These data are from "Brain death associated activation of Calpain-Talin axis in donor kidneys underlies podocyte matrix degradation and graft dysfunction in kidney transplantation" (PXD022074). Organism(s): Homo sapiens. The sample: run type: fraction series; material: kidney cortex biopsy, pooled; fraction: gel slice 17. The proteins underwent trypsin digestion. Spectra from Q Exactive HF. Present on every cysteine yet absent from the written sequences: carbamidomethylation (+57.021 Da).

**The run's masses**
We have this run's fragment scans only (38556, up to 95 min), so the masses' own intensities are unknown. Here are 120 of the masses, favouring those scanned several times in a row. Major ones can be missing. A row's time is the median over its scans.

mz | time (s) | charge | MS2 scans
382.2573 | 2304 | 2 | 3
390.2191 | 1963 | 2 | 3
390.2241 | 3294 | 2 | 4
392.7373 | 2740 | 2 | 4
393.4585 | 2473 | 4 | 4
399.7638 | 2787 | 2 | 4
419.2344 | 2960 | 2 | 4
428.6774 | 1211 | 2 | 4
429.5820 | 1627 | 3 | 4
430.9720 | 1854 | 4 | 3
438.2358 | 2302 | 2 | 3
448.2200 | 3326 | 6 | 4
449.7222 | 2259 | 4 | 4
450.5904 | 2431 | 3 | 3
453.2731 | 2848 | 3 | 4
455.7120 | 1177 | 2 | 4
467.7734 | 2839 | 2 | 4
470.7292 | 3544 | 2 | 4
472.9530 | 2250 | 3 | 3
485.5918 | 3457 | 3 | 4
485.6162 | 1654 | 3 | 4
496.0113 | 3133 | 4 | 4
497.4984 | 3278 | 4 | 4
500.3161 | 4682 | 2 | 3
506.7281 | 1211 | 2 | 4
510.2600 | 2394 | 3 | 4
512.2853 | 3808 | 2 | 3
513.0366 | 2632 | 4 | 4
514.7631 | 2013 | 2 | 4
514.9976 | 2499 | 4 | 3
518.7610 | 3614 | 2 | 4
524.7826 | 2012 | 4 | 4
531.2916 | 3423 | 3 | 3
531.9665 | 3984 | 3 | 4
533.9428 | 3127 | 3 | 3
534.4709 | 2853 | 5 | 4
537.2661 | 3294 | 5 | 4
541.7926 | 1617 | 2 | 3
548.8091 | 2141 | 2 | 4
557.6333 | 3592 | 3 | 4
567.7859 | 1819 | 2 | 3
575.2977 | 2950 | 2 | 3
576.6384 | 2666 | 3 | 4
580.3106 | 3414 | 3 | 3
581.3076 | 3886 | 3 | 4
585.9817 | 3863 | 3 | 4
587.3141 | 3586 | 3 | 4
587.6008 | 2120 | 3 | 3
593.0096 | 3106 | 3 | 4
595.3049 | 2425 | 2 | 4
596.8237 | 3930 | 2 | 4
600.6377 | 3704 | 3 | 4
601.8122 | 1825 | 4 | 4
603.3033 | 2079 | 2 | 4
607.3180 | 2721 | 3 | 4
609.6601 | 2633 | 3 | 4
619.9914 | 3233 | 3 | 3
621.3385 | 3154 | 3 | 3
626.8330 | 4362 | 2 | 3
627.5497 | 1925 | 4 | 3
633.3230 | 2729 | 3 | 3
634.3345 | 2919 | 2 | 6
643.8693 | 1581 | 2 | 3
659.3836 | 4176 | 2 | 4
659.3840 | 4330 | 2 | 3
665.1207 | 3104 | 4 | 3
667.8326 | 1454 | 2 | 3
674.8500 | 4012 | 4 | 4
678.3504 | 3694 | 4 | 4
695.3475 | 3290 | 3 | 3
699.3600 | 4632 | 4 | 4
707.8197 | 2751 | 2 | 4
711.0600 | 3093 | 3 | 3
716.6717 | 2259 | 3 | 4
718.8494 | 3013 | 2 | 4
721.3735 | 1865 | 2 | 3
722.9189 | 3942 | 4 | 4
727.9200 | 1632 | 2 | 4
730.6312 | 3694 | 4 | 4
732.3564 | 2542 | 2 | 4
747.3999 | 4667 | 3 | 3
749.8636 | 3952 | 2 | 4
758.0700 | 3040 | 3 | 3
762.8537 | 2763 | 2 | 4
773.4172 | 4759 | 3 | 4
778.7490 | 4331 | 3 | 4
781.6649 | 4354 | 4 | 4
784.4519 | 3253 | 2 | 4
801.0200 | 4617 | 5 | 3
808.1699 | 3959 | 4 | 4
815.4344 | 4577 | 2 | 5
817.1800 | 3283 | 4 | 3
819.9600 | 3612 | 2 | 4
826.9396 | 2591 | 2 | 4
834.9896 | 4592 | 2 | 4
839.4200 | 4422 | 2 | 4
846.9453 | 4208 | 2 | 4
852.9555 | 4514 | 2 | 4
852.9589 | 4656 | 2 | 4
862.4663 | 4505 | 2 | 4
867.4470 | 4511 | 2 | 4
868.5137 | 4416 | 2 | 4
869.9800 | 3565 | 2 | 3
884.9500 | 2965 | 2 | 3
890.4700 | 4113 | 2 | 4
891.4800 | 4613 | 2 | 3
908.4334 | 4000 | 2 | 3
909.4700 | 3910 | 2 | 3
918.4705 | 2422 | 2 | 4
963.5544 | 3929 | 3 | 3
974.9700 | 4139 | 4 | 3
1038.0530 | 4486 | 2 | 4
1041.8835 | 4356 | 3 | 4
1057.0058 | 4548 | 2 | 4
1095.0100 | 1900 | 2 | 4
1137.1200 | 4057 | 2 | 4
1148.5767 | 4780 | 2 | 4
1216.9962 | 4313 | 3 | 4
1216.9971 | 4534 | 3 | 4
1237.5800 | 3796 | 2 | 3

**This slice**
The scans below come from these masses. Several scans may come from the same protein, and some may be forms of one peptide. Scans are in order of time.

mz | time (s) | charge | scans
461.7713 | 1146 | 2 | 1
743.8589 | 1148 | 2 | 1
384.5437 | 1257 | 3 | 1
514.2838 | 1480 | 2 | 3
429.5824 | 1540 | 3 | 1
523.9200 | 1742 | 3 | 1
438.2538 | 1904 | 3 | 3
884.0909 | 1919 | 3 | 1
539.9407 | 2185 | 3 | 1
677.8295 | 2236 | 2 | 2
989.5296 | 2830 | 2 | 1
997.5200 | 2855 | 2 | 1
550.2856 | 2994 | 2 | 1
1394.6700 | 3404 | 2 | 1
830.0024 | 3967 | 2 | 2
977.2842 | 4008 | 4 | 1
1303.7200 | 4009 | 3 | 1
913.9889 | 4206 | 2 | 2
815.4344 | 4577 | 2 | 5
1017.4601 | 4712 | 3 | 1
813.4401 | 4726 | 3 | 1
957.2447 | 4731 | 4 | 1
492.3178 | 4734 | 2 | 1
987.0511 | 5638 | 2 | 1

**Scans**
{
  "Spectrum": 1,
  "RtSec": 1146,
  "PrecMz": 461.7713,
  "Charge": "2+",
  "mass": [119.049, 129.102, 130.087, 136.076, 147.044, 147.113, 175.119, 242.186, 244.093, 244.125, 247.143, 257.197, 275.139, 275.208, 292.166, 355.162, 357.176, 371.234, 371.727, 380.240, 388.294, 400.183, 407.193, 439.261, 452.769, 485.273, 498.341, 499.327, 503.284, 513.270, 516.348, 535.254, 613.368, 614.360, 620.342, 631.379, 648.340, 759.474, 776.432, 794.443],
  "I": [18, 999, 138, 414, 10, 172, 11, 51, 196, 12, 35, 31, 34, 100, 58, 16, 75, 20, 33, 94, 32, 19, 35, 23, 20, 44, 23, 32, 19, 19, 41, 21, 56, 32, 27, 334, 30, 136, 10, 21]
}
Marked peaks: 129.102: y1-H2O+, 130.087: y1-NH3+, 136.076: imm. Y, 147.113: y1+, 242.186: IK internal, 244.093: DQ internal, 257.197: y2-H2O+, 275.139: b2-NH3+, 275.208: y2+, 292.166: b2+, 357.176: DQI internal, 371.234: y6-H2O++, 371.727: y6-NH3++, 380.240: y6++, 388.294: y3+, 407.193: b3+, 452.769: parent-H2O++, 485.273: KDQI internal, 498.341: y4-H2O+, 499.327: y4-NH3+, 516.348: y4+, 535.254: b4+, 613.368: y5-H2O+, 620.342: a5+, 631.379: y5+, 648.340: b5+, 759.474: y6+, 776.432: b6+
Proposed peptides: {"YKDQIKK": "99%"}
Protein: Charged multivesicular body protein 5 (CHMP5, Q9NZZ3)

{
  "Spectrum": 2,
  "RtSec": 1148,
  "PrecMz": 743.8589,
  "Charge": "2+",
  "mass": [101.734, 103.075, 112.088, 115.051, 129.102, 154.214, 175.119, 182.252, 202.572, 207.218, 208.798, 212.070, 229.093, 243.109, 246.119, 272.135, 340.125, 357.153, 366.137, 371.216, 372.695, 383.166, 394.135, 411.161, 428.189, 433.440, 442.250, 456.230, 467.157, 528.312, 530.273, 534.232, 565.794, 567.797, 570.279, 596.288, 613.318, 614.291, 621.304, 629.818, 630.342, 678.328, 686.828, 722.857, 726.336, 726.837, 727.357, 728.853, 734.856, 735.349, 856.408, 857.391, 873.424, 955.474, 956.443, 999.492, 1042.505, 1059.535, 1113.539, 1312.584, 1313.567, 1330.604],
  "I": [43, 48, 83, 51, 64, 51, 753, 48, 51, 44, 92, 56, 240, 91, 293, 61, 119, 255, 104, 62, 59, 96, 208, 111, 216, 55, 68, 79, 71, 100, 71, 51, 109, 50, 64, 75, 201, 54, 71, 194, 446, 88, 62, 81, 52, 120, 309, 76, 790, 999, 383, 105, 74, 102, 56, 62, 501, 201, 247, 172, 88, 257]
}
Marked peaks: 112.088: imm. R-NH3, 115.051: b2+, 175.119: y1+, 212.070: b3-NH3+, 229.093: b3+, 243.109: NQ internal, 340.125: b4-NH3+, 357.153: b4+, 371.216: y3-NH3+, 372.695: y7++, 411.161: b5-NH3+, 428.189: b5+, 442.250: y4-NH3+, 530.273: y10++, 565.794: y11++, 596.288: b7-H2O+, 613.318: y6-NH3+, 614.291: b7+, 621.304: y12-NH3++, 629.818: y12++, 630.342: y6+, 678.328: y13-NH3++, 686.828: y13++, 727.357: y7-NH3+, 734.856: parent-H2O++, 735.349: parent-NH3++, 856.408: y8-NH3+, 857.391: b9+, 873.424: y8+, 955.474: y9-NH3+, 1042.505: y10-NH3+, 1059.535: y10+, 1113.539: y11-NH3+, 1312.584: b14+
Proposed peptides: {"GGNQASVENGNAGRR": "99%"}
Protein: Extracellular superoxide dismutase [Cu-Zn] (SOD3, P08294)

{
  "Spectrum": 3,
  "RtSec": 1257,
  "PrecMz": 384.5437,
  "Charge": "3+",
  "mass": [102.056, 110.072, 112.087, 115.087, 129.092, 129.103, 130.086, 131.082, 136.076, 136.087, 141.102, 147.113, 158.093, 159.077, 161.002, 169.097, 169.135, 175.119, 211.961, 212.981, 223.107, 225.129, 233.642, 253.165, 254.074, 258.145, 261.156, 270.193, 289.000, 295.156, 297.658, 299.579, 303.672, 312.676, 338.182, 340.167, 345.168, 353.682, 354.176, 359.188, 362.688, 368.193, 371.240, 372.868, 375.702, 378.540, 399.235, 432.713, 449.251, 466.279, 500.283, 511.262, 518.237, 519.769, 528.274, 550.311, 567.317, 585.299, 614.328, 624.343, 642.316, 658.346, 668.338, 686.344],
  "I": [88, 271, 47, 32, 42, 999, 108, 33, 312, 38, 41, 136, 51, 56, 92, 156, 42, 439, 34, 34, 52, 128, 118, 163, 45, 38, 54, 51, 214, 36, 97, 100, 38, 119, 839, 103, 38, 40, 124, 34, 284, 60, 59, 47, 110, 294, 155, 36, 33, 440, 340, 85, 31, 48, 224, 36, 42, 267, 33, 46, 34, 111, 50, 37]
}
Marked peaks: 102.056: imm. E, 112.087: imm. R-NH3, 131.082: GT-CO internal, 136.076: imm. Y, 158.093: y1-NH3+, 159.077: GT internal, 175.119: y1+, 225.129: y3-NH3++, 233.642: y3++, 253.165: b2-NH3+, 270.193: b2+, 303.672: y5-H2O++, 312.676: y5++, 338.182: y2+, 368.193: y6-H2O++, 371.240: a3+, 378.540: parent-H2O+++, 399.235: b3+, 432.713: y7-H2O++, 449.251: y3-NH3+, 466.279: y3+, 500.283: a4+, 511.262: y8-NH3++, 519.769: y8++, 528.274: b4+, 567.317: y4+, 585.299: b5+, 624.343: y5+, 668.338: b6-H2O+, 686.344: b6+
Proposed peptides: {"LREEGTKYR": "99%"}
Protein: Solute carrier family 25 member 36 (SLC25A36, Q96CQ1)

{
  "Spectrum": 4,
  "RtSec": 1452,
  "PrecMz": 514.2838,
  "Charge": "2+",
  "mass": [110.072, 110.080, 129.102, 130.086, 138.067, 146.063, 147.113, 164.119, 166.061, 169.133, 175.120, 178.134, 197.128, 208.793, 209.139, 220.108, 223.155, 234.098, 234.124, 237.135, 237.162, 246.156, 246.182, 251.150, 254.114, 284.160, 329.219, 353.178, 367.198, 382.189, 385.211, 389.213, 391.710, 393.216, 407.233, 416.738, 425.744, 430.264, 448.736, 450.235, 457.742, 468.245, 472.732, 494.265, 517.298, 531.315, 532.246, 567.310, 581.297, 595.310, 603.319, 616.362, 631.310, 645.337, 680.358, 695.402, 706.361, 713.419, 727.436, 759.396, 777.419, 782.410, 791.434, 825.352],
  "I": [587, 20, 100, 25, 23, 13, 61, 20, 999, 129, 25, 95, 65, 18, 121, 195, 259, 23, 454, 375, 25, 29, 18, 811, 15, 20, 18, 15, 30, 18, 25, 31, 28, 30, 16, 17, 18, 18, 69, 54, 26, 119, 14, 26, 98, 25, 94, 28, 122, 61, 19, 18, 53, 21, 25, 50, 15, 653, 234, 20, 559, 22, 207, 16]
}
Marked peaks: 110.072: imm. H, 129.102: y1-H2O+, 130.086: y1-NH3+, 147.113: y1+, 223.155: a2+, 246.182: y2+, 251.150: b2+, 284.160: PVS internal, 329.219: y3-CH4SO+, 385.211: PVST internal, 389.213: y7++, 393.216: y3+, 425.744: y8-CH4SO++, 430.264: y4-CH4SO+, 448.736: y8-H2O++, 457.742: y8++, 494.265: y4+, 517.298: y5-CH4SO+, 532.246: PVSTM[Oxidation] internal, 581.297: y5+, 631.310: PVSTM[Oxidation]V internal, 713.419: y7-CH4SO+, 777.419: y7+
Proposed peptides: {"IHPVSTM[Oxidation]VK": "99%"}
Protein: L-lactate dehydrogenase B chain (LDHB, P07195)

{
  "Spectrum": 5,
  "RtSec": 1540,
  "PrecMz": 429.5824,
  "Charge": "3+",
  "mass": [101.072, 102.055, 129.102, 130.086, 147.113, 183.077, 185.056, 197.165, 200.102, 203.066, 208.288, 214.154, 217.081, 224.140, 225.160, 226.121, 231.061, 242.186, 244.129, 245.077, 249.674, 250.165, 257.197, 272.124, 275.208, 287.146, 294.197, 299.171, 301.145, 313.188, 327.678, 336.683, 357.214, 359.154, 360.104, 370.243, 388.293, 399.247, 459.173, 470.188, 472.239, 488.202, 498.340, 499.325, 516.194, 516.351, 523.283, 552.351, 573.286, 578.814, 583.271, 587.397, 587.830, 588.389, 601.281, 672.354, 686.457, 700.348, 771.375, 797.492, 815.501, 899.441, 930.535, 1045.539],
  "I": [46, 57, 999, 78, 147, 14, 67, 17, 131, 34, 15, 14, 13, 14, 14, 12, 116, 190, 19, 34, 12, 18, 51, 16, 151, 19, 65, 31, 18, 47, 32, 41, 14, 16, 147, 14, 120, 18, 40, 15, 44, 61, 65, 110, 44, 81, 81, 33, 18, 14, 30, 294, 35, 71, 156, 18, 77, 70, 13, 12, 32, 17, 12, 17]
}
Marked peaks: 101.072: imm. Q, 102.055: imm. E, 129.102: y1-H2O+, 130.086: y1-NH3+, 147.113: y1+, 200.102: AQ internal, 203.066: DD-CO internal, 217.081: DE-CO internal, 225.160: b2-NH3+, 231.061: DD internal, 242.186: b2+, 244.129: KD internal, 245.077: DE internal, 250.165: y4-NH3++, 257.197: y2-H2O+, 275.208: y2+, 294.197: y5++, 299.171: VAQ internal, 301.145: b5++, 313.188: AQL internal, 357.214: b3+, 359.154: KDD internal, 360.104: DDE internal, 370.243: QLK internal, 388.293: y3+, 399.247: y7-H2O++, 459.173: DDEV internal, 472.239: b4+, 488.202: KDDE internal, 498.340: y4-H2O+, 499.325: y4-NH3+, 516.351: y4+, 523.283: y9++, 573.286: a5+, 578.814: y10-NH3++, 583.271: b5-H2O+, 587.397: y5+, 601.281: b5+, 672.354: a6+, 686.457: y6+, 700.348: b6+, 771.375: b7+, 797.492: y7-H2O+, 815.501: y7+, 899.441: b8+, 930.535: y8+, 1045.539: y9+
Proposed peptides: {"LKDDEVAQLKK": "99%"}
Protein: L-lactate dehydrogenase B chain (LDHB, P07195)

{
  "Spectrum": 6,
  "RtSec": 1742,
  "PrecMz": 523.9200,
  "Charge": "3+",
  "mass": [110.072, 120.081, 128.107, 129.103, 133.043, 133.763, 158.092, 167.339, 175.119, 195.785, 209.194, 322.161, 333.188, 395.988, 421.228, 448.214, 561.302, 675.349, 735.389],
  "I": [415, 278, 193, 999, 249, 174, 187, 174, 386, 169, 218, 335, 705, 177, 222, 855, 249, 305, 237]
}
Marked peaks: 110.072: imm. H, 133.043: imm. C(cam), 158.092: y1-NH3+, 175.119: y1+, 322.161: b2+, 333.188: y3+, 421.228: b3+, 448.214: y4+, 561.302: y5+, 675.349: y6+, 735.389: b7+
Proposed peptides: {"[Formyl]-HRVIGSGCNLDSAR": "90%"}
Protein: L-lactate dehydrogenase B chain (LDHB, P07195)

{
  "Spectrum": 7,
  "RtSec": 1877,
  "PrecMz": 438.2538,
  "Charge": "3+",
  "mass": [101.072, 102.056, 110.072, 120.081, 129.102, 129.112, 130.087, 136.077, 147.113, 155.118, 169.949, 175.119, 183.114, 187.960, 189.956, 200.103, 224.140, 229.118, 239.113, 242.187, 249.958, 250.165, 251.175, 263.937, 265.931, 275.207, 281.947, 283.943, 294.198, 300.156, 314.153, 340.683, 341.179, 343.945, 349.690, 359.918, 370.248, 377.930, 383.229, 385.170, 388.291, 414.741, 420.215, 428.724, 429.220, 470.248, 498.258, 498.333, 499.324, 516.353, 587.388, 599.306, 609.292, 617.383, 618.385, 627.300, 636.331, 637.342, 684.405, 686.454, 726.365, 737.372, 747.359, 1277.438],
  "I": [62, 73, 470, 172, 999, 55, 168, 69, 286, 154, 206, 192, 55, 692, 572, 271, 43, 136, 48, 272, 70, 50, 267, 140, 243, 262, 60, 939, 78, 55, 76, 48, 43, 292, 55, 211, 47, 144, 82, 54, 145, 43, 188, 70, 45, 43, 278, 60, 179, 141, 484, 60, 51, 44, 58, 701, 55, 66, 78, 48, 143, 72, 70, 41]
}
Compared with scan 5, this peptide measures about 26.01 Da heavier. The peaks in common include that scan's y1+, y2+, y3+, y4+, y5+, y5++ and y6+. Moved by the same mass, divided by the ion's charge: that scan's b3+ to 383.229, b4+ to 498.258, b5+ to 627.300, b5++ to 314.153, b6+ to 726.365.
Marked peaks: 101.072: imm. Q, 102.056: imm. E, 129.102: y1-H2O+, 130.087: y1-NH3+, 147.113: y1+, 183.114: b3-H2O++, 250.165: y4-NH3++, 251.175: b2-NH3+, 275.207: y2+, 294.198: y5++, 300.156: EVA internal, 314.153: b5++, 370.248: QLK internal, 383.229: b3+, 388.291: y3+, 498.258: b4+, 499.324: y4-NH3+, 516.353: y4+, 587.388: y5+, 599.306: a5+, 609.292: b5-H2O+, 627.300: b5+, 686.454: y6+, 726.365: b6+
Proposed peptides: {"[Delta:H(2)C(2)]-LKDDEVAQLKK": "85%", "anything else": "15%"}
Protein: L-lactate dehydrogenase B chain (LDHB, P07195)

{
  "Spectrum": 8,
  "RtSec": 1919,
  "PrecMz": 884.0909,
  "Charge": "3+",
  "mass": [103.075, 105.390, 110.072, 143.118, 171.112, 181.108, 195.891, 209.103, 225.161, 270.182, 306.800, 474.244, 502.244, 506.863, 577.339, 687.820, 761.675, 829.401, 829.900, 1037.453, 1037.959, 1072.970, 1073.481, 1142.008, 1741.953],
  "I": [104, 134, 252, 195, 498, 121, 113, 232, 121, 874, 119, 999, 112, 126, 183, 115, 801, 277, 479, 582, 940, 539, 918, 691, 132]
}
Marked peaks: 110.072: imm. H, 143.118: a2+, 171.112: b2+, 181.108: HA-CO internal, 209.103: HA internal, 270.182: b3+, 474.244: y5+, 577.339: b6+, 829.401: y17++, 829.900: b17-NH3++, 1037.453: y21++, 1037.959: y21++ isotope, 1072.970: y22++
Proposed peptides: {"AVVVHAGEDDLGRGGNQASVEN[Deamidated]GNAGR": "55%", "anything else": "45%"}
Protein: Extracellular superoxide dismutase [Cu-Zn] (SOD3, P08294), if the peptide is right

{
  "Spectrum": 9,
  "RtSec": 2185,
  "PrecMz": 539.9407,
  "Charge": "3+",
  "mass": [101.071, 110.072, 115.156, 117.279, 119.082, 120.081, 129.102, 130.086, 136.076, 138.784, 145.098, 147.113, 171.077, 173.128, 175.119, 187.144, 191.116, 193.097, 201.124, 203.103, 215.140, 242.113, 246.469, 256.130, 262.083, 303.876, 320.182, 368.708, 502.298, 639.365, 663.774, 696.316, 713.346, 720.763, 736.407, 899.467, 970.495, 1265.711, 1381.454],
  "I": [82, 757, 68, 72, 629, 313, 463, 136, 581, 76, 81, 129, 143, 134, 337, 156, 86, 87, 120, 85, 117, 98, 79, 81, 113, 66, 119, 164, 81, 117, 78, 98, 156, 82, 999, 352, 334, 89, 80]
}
Marked peaks: 110.072: imm. H, 136.076: imm. Y, 175.119: y1+, 187.144: TI-CO internal, 203.103: TT internal, 215.140: TI internal, 262.083: b2+, 320.182: y5++, 368.708: y6++, 502.298: y4+, 639.365: y5+, 713.346: b13-H2O++, 736.407: y6+, 899.467: y7+, 970.495: y8+
Proposed peptides: {"TCATTIAYPHEVVR": "99%"}
Protein: Solute carrier family 25 member 36 (SLC25A36, Q96CQ1)

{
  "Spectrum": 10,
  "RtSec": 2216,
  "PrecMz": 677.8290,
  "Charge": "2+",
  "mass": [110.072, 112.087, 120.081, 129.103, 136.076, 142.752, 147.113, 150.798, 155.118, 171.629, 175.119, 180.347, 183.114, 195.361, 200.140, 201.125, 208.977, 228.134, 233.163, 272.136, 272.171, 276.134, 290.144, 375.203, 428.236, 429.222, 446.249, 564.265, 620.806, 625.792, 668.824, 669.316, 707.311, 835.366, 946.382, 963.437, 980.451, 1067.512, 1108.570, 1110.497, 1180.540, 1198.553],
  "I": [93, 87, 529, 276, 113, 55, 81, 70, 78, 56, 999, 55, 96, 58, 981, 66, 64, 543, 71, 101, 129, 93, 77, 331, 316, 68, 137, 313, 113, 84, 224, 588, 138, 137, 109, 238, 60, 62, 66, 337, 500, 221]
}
Marked peaks: 112.087: imm. R-NH3, 120.081: imm. F, 136.076: imm. Y, 175.119: y1+, 200.140: a2+, 228.134: b2+, 272.136: y2-H2O+, 276.134: FQ internal, 290.144: y2+, 375.203: b3+, 428.236: y3-H2O+, 429.222: y3-NH3+, 446.249: y3+, 564.265: y8++, 620.806: y9++, 668.824: parent-H2O++, 669.316: parent-NH3++, 707.311: y5-NH3+, 835.366: y6-NH3+, 963.437: y7-NH3+, 980.451: y7+, 1110.497: y8-NH3+, 1180.540: b9+
Proposed peptides: {"NLFQQYDRDR": "90%"}
Protein: Peflin (PEF1, Q9UBV8)

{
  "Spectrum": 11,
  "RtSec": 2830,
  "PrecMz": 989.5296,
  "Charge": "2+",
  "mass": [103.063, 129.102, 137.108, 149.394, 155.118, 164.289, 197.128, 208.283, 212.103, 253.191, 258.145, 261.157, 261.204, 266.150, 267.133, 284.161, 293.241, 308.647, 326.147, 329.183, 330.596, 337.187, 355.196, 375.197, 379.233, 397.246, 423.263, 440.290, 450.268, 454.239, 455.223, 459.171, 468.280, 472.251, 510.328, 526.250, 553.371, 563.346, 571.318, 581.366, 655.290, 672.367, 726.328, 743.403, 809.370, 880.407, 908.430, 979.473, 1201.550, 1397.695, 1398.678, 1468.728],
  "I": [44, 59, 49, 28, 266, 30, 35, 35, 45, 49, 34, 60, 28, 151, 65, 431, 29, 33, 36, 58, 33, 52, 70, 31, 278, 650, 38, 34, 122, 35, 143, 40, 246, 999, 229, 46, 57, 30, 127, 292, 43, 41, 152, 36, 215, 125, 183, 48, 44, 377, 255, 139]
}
Marked peaks: 129.102: y1-H2O+, 197.128: PV internal, 212.103: PN internal, 261.157: y2+, 266.150: b2-H2O+, 267.133: b2-NH3+, 284.161: b2+, 326.147: PNN internal, 375.197: y3+, 379.233: b3-H2O+, 397.246: b3+, 454.239: y4-H2O+, 455.223: y4-NH3+, 459.171: AEEE internal, 472.251: y4+, 510.328: b4+, 526.250: PVAEE internal, 553.371: a5+, 571.318: y5+, 581.366: b5+, 655.290: PVAEEE internal, 672.367: y6+, 743.403: y7+, 1397.695: y13+, 1468.728: y14+
Proposed peptides: {"[Delta:H(2)C(2)]-EKLIAPVAEEEATVPNNK": "85%", "anything else": "15%"}
Protein: L-lactate dehydrogenase B chain (LDHB, P07195)

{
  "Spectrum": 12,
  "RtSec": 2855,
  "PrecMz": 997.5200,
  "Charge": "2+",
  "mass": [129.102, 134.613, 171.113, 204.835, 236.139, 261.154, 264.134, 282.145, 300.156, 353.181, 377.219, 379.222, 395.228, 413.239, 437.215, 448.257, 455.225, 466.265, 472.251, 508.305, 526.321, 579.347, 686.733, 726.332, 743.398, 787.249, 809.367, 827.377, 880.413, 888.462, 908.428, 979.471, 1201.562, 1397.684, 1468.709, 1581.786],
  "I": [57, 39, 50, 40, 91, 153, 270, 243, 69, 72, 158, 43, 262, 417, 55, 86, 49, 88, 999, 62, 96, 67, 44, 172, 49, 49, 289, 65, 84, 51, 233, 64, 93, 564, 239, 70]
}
Marked peaks: 129.102: y1-H2O+, 171.113: VA internal, 261.154: y2+, 282.145: b2-H2O+, 300.156: b2+, 395.228: b3-H2O+, 413.239: b3+, 455.225: y4-NH3+, 472.251: y4+, 508.305: b4-H2O+, 526.321: b4+, 579.347: b5-H2O+, 743.398: y7+, 1201.562: y11+, 1397.684: y13+, 1468.709: y14+, 1581.786: y15+
Proposed peptides: {"[Acetyl]-EKLIAPVAEEEATVPNNK": "35%", "anything else": "65%"}
Protein: L-lactate dehydrogenase B chain (LDHB, P07195), if the peptide is right

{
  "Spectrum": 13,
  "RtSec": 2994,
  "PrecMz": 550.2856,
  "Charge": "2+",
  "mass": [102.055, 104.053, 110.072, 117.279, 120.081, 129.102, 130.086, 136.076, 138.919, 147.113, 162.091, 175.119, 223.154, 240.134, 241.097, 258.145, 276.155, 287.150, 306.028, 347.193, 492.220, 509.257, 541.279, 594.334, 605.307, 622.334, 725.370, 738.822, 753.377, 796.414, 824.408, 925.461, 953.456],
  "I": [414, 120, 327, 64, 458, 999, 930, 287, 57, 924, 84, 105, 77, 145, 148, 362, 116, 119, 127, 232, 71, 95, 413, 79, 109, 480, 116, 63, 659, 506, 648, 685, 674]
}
Marked peaks: 102.055: imm. E, 104.053: imm. M, 120.081: imm. F, 129.102: y1-H2O+, 130.086: y1-NH3+, 136.076: imm. Y, 147.113: y1+, 162.091: a1+, 258.145: y2-H2O+, 276.155: y2+, 347.193: y3+, 492.220: b3-NH3+, 541.279: parent-H2O++, 605.307: b4-NH3+, 622.334: b4+, 753.377: b5+, 796.414: a6+, 824.408: b6+, 925.461: a7+, 953.456: b7+
Proposed peptides: {"[Acetyl]-FRYLMAEK": "75%", "anything else": "25%"}
Protein: L-lactate dehydrogenase B chain (LDHB, P07195), if the peptide is right

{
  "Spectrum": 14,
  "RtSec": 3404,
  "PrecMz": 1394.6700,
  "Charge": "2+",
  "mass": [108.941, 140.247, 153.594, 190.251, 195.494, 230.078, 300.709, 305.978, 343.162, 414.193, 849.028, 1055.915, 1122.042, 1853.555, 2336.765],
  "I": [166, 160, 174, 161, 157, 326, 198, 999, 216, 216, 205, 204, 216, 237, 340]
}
Marked peaks: 230.078: b2+, 343.162: b3+, 414.193: b4+
Proposed peptides: {"DNLAQQSFNMEQANYTIQSLKDTK picked at isotope +1": "50%", "anything else": "50%"}
Protein: Charged multivesicular body protein 5 (CHMP5, Q9NZZ3), if the peptide is right

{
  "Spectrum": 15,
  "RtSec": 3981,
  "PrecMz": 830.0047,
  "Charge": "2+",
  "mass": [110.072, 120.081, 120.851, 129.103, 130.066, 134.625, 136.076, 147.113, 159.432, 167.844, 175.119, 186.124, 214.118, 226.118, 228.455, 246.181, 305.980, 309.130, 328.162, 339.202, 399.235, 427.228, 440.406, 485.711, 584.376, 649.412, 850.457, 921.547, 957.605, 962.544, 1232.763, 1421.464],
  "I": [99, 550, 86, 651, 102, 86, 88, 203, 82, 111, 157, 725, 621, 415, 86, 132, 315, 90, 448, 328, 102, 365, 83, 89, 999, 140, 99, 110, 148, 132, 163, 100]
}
Marked peaks: 120.081: imm. F, 129.103: y1-H2O+, 147.113: y1+, 186.124: a2+, 214.118: b2+, 226.118: PQ internal, 246.181: y2+, 328.162: b3+, 339.202: IPQ internal, 399.235: a4+, 427.228: b4+, 584.376: y5+, 957.605: y8+, 962.544: b8+
Proposed peptides: {"NVNVFKFIIPQIVK": "99%"}
Protein: L-lactate dehydrogenase B chain (LDHB, P07195)

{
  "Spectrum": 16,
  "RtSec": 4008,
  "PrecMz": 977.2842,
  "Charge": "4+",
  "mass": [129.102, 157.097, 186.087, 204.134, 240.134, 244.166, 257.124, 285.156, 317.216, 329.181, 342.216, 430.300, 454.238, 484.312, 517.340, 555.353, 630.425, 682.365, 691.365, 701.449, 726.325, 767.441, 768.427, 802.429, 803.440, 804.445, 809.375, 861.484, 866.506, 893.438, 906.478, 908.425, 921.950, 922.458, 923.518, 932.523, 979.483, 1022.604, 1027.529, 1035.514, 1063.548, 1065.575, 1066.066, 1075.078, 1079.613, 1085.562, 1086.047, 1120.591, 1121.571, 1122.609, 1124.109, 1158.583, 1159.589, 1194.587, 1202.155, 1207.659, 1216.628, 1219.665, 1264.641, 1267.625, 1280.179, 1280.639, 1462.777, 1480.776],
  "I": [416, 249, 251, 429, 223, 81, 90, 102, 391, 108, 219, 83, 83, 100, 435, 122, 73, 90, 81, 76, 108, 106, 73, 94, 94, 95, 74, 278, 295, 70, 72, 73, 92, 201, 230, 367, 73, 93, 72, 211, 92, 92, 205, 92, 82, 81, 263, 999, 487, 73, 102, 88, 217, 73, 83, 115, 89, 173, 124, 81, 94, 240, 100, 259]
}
Marked peaks: 129.102: y1-H2O+, 157.097: VG internal, 186.087: GQ internal, 204.134: y2+, 240.134: b2-H2O+, 285.156: VGQ internal, 317.216: y3+, 430.300: y4+, 454.238: PNNK internal, 484.312: b4+, 517.340: y5+, 555.353: b5+, 630.425: y6+, 682.365: b13-H2O++, 691.365: b13++, 701.449: y7+, 861.484: y8+, 932.523: y9+, 1063.548: y10+, 1065.575: b20-H2O++, 1066.066: b20-NH3++, 1085.562: y32+++, 1120.591: y11+, 1124.109: b21++, 1159.589: b34+++, 1202.155: b23++, 1219.665: y12+, 1462.777: b14-H2O+, 1480.776: b14+
Proposed peptides: {"EKLIAPVAEEEATVPNNKITVVGVGQVGMACAISILGK": "90%"}
Protein: L-lactate dehydrogenase B chain (LDHB, P07195)

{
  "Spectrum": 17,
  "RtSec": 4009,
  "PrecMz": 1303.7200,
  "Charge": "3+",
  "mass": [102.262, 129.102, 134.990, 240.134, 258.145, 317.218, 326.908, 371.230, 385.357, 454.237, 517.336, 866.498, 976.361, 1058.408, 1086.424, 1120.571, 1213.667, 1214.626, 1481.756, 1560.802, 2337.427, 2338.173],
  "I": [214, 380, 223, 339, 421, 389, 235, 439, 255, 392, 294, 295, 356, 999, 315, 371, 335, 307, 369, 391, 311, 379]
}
Marked peaks: 129.102: y1-H2O+, 240.134: b2-H2O+, 258.145: b2+, 317.218: y3+, 371.230: b3+, 517.336: y5+, 1120.571: y11+, 1213.667: y24++, 1560.802: y16+
Proposed peptides: {"EKLIAPVAEEEATVPNNKITVVGVGQVGMACAISILGK picked at isotope +3": "60%", "anything else": "40%"}
Protein: L-lactate dehydrogenase B chain (LDHB, P07195), if the peptide is right

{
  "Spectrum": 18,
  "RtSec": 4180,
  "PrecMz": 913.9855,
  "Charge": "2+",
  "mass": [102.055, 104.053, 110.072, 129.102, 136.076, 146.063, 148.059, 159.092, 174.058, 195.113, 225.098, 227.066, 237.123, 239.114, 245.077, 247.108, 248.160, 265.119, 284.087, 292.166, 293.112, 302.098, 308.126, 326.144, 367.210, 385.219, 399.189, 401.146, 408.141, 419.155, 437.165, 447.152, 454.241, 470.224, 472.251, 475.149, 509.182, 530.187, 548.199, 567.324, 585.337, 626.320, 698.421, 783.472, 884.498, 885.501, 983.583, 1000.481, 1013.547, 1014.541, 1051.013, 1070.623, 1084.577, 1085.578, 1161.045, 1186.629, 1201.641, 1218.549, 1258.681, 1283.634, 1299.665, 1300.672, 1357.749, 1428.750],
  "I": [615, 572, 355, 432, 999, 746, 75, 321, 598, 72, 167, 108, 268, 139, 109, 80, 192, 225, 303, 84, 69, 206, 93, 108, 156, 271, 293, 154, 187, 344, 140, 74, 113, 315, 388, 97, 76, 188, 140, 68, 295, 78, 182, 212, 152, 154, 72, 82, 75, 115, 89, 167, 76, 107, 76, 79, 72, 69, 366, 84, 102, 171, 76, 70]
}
Marked peaks: 102.055: imm. E, 110.072: imm. H, 129.102: y1-H2O+, 248.160: y2+, 367.210: y3-H2O+, 385.219: y3+, 454.241: y4-H2O+, 472.251: y4+, 1085.578: y9+, 1186.629: y10+, 1283.634: y11-NH3+, 1300.672: y11+
Proposed peptides: {"TAQIINTQDLEKSHTK": "90%"}
Protein: Centromere-associated protein E (CENPE, Q02224)

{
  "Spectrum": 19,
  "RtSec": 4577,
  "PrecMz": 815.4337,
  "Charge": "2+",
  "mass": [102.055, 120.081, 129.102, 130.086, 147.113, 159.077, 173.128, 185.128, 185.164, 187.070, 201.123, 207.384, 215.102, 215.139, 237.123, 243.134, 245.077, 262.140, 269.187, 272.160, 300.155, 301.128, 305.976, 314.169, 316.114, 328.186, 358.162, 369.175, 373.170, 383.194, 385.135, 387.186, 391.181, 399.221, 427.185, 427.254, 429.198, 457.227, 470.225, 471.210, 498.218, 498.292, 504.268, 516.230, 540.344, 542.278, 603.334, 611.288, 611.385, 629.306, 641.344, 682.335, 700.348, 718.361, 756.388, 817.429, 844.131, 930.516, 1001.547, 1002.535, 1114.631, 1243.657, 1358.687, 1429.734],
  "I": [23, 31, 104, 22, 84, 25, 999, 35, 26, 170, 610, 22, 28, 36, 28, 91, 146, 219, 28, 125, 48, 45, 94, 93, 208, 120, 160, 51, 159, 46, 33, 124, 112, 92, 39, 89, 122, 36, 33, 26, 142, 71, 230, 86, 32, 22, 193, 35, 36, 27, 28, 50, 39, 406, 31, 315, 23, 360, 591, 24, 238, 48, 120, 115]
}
Marked peaks: 102.055: imm. E, 129.102: y1-H2O+, 130.086: y1-NH3+, 147.113: y1+, 159.077: AD-CO internal, 173.128: a2+, 185.128: LA internal, 187.070: AD internal, 201.123: b2+, 215.102: VD internal, 215.139: EL-CO internal, 243.134: EL internal, 245.077: DE internal, 262.140: y2+, 272.160: b3+, 300.155: LAD internal, 314.169: ELA internal, 316.114: ADE internal, 328.186: LVD internal, 358.162: DEL internal, 369.175: b4-H2O+, 373.170: y3-H2O+, 387.186: b4+, 391.181: y3+, 399.221: ALVD internal, 427.254: ELAL internal, 429.198: LADE internal, 457.227: DVLE internal, 498.218: b5-H2O+, 504.268: y4+, 516.230: b5+, 603.334: y5+, 629.306: b6+, 682.335: b7-H2O+, 700.348: b7+, 718.361: y6+, 817.429: y7+, 930.516: y8+, 1001.547: y9+, 1114.631: y10+, 1358.687: y12+, 1429.734: y13+
Proposed peptides: {"SLADELALVDVLEDK": "99%"}
Protein: L-lactate dehydrogenase B chain (LDHB, P07195)

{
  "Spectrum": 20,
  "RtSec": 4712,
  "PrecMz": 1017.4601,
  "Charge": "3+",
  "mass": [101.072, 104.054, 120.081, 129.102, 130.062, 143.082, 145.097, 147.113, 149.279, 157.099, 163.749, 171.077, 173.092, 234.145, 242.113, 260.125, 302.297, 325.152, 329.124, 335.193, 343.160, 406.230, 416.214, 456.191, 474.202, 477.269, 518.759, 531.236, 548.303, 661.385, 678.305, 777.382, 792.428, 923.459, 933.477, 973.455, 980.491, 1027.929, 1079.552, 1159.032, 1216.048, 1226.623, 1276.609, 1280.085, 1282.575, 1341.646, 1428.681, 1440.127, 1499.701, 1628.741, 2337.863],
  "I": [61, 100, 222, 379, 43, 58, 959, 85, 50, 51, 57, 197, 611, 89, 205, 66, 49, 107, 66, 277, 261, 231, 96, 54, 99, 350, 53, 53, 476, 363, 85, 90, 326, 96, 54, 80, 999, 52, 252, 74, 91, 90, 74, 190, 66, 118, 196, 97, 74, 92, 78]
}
Marked peaks: 104.054: imm. M, 120.081: imm. F, 129.102: y1-H2O+, 143.082: AA internal, 145.097: a2+, 147.113: y1+, 157.099: VG internal, 173.092: b2+, 234.145: y2+, 242.113: b3-H2O+, 260.125: b3+, 335.193: y3+, 343.160: b4-H2O+, 406.230: y4+, 416.214: KEAS internal, 474.202: b5-H2O+, 477.269: y5+, 548.303: y6+, 661.385: y7+, 792.428: y8+, 923.459: y9+, 980.491: y10+, 1079.552: y11+, 1226.623: y12+, 1280.085: y24++, 1341.646: y13+, 1428.681: y14+, 1499.701: y15+, 1628.741: y16+
Proposed peptides: {"TASTMENDEESVKEASDFVGMMLAAATSK": "99%"}
Protein: Solute carrier family 25 member 36 (SLC25A36, Q96CQ1)

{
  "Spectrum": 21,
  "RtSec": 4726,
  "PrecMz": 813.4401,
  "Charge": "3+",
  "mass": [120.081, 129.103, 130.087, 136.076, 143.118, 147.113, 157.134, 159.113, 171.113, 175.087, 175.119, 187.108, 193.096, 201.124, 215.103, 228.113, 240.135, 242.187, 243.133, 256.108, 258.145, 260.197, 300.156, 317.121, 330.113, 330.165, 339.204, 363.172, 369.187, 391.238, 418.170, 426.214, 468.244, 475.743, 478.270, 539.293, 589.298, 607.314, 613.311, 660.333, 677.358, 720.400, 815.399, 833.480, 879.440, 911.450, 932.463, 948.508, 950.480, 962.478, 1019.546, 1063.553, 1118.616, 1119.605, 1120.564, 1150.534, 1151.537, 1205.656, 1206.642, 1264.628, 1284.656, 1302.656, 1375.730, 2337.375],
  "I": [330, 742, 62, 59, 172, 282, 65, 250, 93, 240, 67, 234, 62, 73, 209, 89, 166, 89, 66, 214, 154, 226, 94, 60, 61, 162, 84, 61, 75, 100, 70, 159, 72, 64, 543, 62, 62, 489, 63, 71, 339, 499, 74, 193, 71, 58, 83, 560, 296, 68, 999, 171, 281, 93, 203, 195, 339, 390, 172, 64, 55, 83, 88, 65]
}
Marked peaks: 129.103: y1-H2O+, 130.087: y1-NH3+, 136.076: imm. Y, 143.118: IG-CO internal, 147.113: y1+, 159.113: SV-CO internal, 171.113: IG internal, 187.108: SV internal, 201.124: LS internal, 240.135: GLS-H2O internal, 242.187: b2+, 243.133: IE internal, 258.145: GLS internal, 260.197: y2+, 300.156: ADL internal, 330.165: IES internal, 391.238: y3+, 418.170: TNW[Oxidation] internal, 475.743: b8++, 478.270: y4+, 589.298: y5-H2O+, 607.314: y5+, 660.333: b6-NH3+, 677.358: b6+, 720.400: y6+, 833.480: y7+, 879.440: b7+, 932.463: b8-H2O+, 948.508: y8+, 950.480: b8+, 1019.546: y9+, 1063.553: b9+, 1118.616: y10+, 1205.656: y11+
Proposed peptides: {"LKGYTNW[Oxidation]AIGLSVADLIESMLK": "90%"}
Protein: L-lactate dehydrogenase B chain (LDHB, P07195)

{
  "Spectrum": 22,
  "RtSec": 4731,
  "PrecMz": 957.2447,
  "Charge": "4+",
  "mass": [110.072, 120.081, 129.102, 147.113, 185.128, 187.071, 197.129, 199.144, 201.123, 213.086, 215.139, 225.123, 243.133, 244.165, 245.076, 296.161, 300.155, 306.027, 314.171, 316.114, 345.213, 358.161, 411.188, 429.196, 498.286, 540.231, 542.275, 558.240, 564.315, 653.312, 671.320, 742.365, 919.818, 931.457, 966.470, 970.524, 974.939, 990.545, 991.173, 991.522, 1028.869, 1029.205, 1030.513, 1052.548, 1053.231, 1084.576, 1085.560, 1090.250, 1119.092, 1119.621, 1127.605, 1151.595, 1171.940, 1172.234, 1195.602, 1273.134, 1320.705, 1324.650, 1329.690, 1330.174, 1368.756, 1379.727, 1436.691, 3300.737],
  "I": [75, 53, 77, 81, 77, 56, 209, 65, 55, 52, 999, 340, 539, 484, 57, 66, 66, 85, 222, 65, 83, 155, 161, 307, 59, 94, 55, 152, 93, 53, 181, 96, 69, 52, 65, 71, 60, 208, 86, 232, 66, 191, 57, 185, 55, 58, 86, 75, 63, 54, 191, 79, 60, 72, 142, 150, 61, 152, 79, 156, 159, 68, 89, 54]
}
Marked peaks: 110.072: imm. H, 120.081: imm. F, 129.102: y1-H2O+, 147.113: y1+, 185.128: LA internal, 187.071: AD internal, 201.123: SL internal, 215.139: a2+, 225.123: b2-H2O+, 243.133: b2+, 244.165: y2+, 245.076: DE internal, 296.161: b3-H2O+, 300.155: LAD internal, 314.171: b3+, 316.114: ADE internal, 345.213: y3+, 358.161: DEL internal, 411.188: b4-H2O+, 429.196: b4+, 540.231: b5-H2O+, 558.240: b5+, 564.315: y10++, 653.312: b6-H2O+, 671.320: b6+, 742.365: b7+, 919.818: y24+++, 966.470: y17++, 990.545: y9+, 991.173: y26+++, 1028.869: y27+++, 1029.205: y27+++ isotope, 1030.513: y18++, 1052.548: y28+++, 1090.250: y29+++, 1127.605: y10+, 1273.134: y22++, 1329.690: y23++, 1368.756: y12+
Proposed peptides: {"[Acetyl]-SLADELALVDVLEDKLKGEMMDLQHGSLFLQTPK": "80%", "anything else": "20%"}
Protein: L-lactate dehydrogenase B chain (LDHB, P07195), if the peptide is right

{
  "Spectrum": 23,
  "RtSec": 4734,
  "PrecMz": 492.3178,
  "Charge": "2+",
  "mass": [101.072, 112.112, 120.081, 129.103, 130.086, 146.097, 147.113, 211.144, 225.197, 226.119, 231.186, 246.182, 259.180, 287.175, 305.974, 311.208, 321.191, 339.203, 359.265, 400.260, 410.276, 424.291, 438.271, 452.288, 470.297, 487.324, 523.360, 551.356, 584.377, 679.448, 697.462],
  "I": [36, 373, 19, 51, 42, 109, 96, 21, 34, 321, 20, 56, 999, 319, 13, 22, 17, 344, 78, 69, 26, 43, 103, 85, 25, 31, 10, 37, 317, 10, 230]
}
Compared with scan 15, this peptide measures about 675.37 Da lighter. The peaks in common include scan 15's y1+, y2+ and y5+. Shifted by that mass: scan 15's b8+ to 287.175 (b2+ here).
Marked peaks: 101.072: imm. Q, 120.081: imm. F, 129.103: y1-H2O+, 130.086: y1-NH3+, 146.097: a1+, 147.113: y1+, 211.144: IP internal, 226.119: PQ internal, 246.182: y2+, 259.180: a2+, 287.175: b2+, 339.203: IPQ internal, 359.265: y3+, 400.260: b3+, 438.271: PQIV internal, 452.288: IIPQ internal, 470.297: y4-NH3+, 487.324: y4+, 584.377: y5+, 697.462: y6+
Proposed peptides: {"[Delta:H(2)C(2)]-FIIPQIVK": "85%", "anything else": "15%"}
Protein: L-lactate dehydrogenase B chain (LDHB, P07195)

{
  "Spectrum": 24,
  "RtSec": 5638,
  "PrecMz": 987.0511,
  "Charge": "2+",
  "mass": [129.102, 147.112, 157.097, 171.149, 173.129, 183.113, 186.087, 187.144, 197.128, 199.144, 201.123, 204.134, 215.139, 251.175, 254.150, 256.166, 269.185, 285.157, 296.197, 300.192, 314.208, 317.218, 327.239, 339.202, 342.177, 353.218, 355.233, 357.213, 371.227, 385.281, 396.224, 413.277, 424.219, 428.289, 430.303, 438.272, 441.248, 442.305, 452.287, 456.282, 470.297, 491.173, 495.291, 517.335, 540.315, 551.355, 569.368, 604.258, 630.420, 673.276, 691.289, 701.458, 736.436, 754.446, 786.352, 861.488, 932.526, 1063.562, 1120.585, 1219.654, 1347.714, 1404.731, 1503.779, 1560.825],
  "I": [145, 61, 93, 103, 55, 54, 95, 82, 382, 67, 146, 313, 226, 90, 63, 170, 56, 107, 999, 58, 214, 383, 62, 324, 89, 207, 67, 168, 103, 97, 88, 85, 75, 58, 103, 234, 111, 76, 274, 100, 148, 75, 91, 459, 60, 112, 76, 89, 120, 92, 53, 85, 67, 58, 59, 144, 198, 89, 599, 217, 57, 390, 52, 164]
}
Relative to scan 16, this peptide measures about 1933.02 Da lighter. The peaks in common include scan 16's y5+, y6+, y7+, y8+, y9+, y10+, y11+ and y12+.
Marked peaks: 129.102: y1-H2O+, 147.112: y1+, 157.097: VG internal, 171.149: VV-CO internal, 173.129: TV-CO internal, 183.113: TV-H2O internal, 186.087: GQ internal, 187.144: a2+, 197.128: b2-H2O+, 199.144: VV internal, 201.123: TV internal, 204.134: y2+, 215.139: b2+, 256.166: VVG internal, 285.157: VGQ internal, 296.197: b3-H2O+, 300.192: y3-NH3+, 314.208: b3+, 317.218: y3+, 342.177: GVGQ internal, 355.233: VVGV internal, 357.213: TVVG internal, 371.227: SILG internal, 385.281: a4+, 413.277: b4+, 430.303: y4+, 442.305: a5+, 452.287: b5-H2O+, 470.297: b5+, 517.335: y5+, 551.355: b6-H2O+, 569.368: b6+, 630.420: y6+, 701.458: y7+, 736.436: b8-H2O+, 754.446: b8+, 861.488: y8+, 932.526: y9+, 1063.562: y10+, 1120.585: y11+, 1219.654: y12+, 1347.714: y13+, 1404.731: y14+, 1560.825: y16+
Proposed peptides: {"ITVVGVGQVGMACAISILGK": "99%"}
Protein: L-lactate dehydrogenase B chain (LDHB, P07195)

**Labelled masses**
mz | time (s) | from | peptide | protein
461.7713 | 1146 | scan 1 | YKDQIKK | CHMP5
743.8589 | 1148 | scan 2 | GGNQASVENGNAGRR | SOD3
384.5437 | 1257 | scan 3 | LREEGTKYR | SLC25A36
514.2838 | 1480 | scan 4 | IHPVSTM[Oxidation]VK | LDHB
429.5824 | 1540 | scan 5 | LKDDEVAQLKK | LDHB
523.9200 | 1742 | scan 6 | [Formyl]-HRVIGSGCNLDSAR | LDHB
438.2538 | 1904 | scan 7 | [Delta:H(2)C(2)]-LKDDEVAQLKK | LDHB
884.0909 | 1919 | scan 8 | AVVVHAGEDDLGRGGNQASVEN[Deamidated]GNAGR (uncertain) | SOD3, if the peptide is right
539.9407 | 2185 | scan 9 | TCATTIAYPHEVVR | SLC25A36
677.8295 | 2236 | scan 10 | NLFQQYDRDR | PEF1
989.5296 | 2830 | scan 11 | [Delta:H(2)C(2)]-EKLIAPVAEEEATVPNNK | LDHB
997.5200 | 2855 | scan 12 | [Acetyl]-EKLIAPVAEEEATVPNNK (only a guess) | LDHB, if the peptide is right
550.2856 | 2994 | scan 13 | [Acetyl]-FRYLMAEK (uncertain) | LDHB, if the peptide is right
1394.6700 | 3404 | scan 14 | DNLAQQSFNMEQANYTIQSLKDTK picked at isotope +1 (only a guess) | CHMP5, if the peptide is right
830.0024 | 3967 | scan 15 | NVNVFKFIIPQIVK | LDHB
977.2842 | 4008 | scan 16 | EKLIAPVAEEEATVPNNKITVVGVGQVGMACAISILGK | LDHB
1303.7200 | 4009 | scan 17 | EKLIAPVAEEEATVPNNKITVVGVGQVGMACAISILGK picked at isotope +3 (uncertain) | LDHB, if the peptide is right
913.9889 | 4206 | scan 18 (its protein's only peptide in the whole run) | TAQIINTQDLEKSHTK | CENPE (rests on one peptide)
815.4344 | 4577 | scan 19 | SLADELALVDVLEDK | LDHB
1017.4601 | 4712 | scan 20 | TASTMENDEESVKEASDFVGMMLAAATSK | SLC25A36
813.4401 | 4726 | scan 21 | LKGYTNW[Oxidation]AIGLSVADLIESMLK | LDHB
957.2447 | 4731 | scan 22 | [Acetyl]-SLADELALVDVLEDKLKGEMMDLQHGSLFLQTPK (uncertain) | LDHB, if the peptide is right
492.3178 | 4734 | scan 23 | [Delta:H(2)C(2)]-FIIPQIVK | LDHB
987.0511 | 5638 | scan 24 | ITVVGVGQVGMACAISILGK | LDHB

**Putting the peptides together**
- Scans 3, 9 and 20: 3 peptides of Solute carrier family 25 member 36 (SLC25A36, Q96CQ1). These scans cover residues 209-251 and 254-262 of its 311 residues.
- Scans 4, 5, 6, 7, 11, 15, 16, 19, 21, 23 and 24: 10 peptides of L-lactate dehydrogenase B chain (LDHB, P07195). These scans cover residues 6-58, 114-127, 157-170, 245-266, 271-279 and 309-319 of its 334 residues. Scans 12, 13, 17 and 22 may belong here too.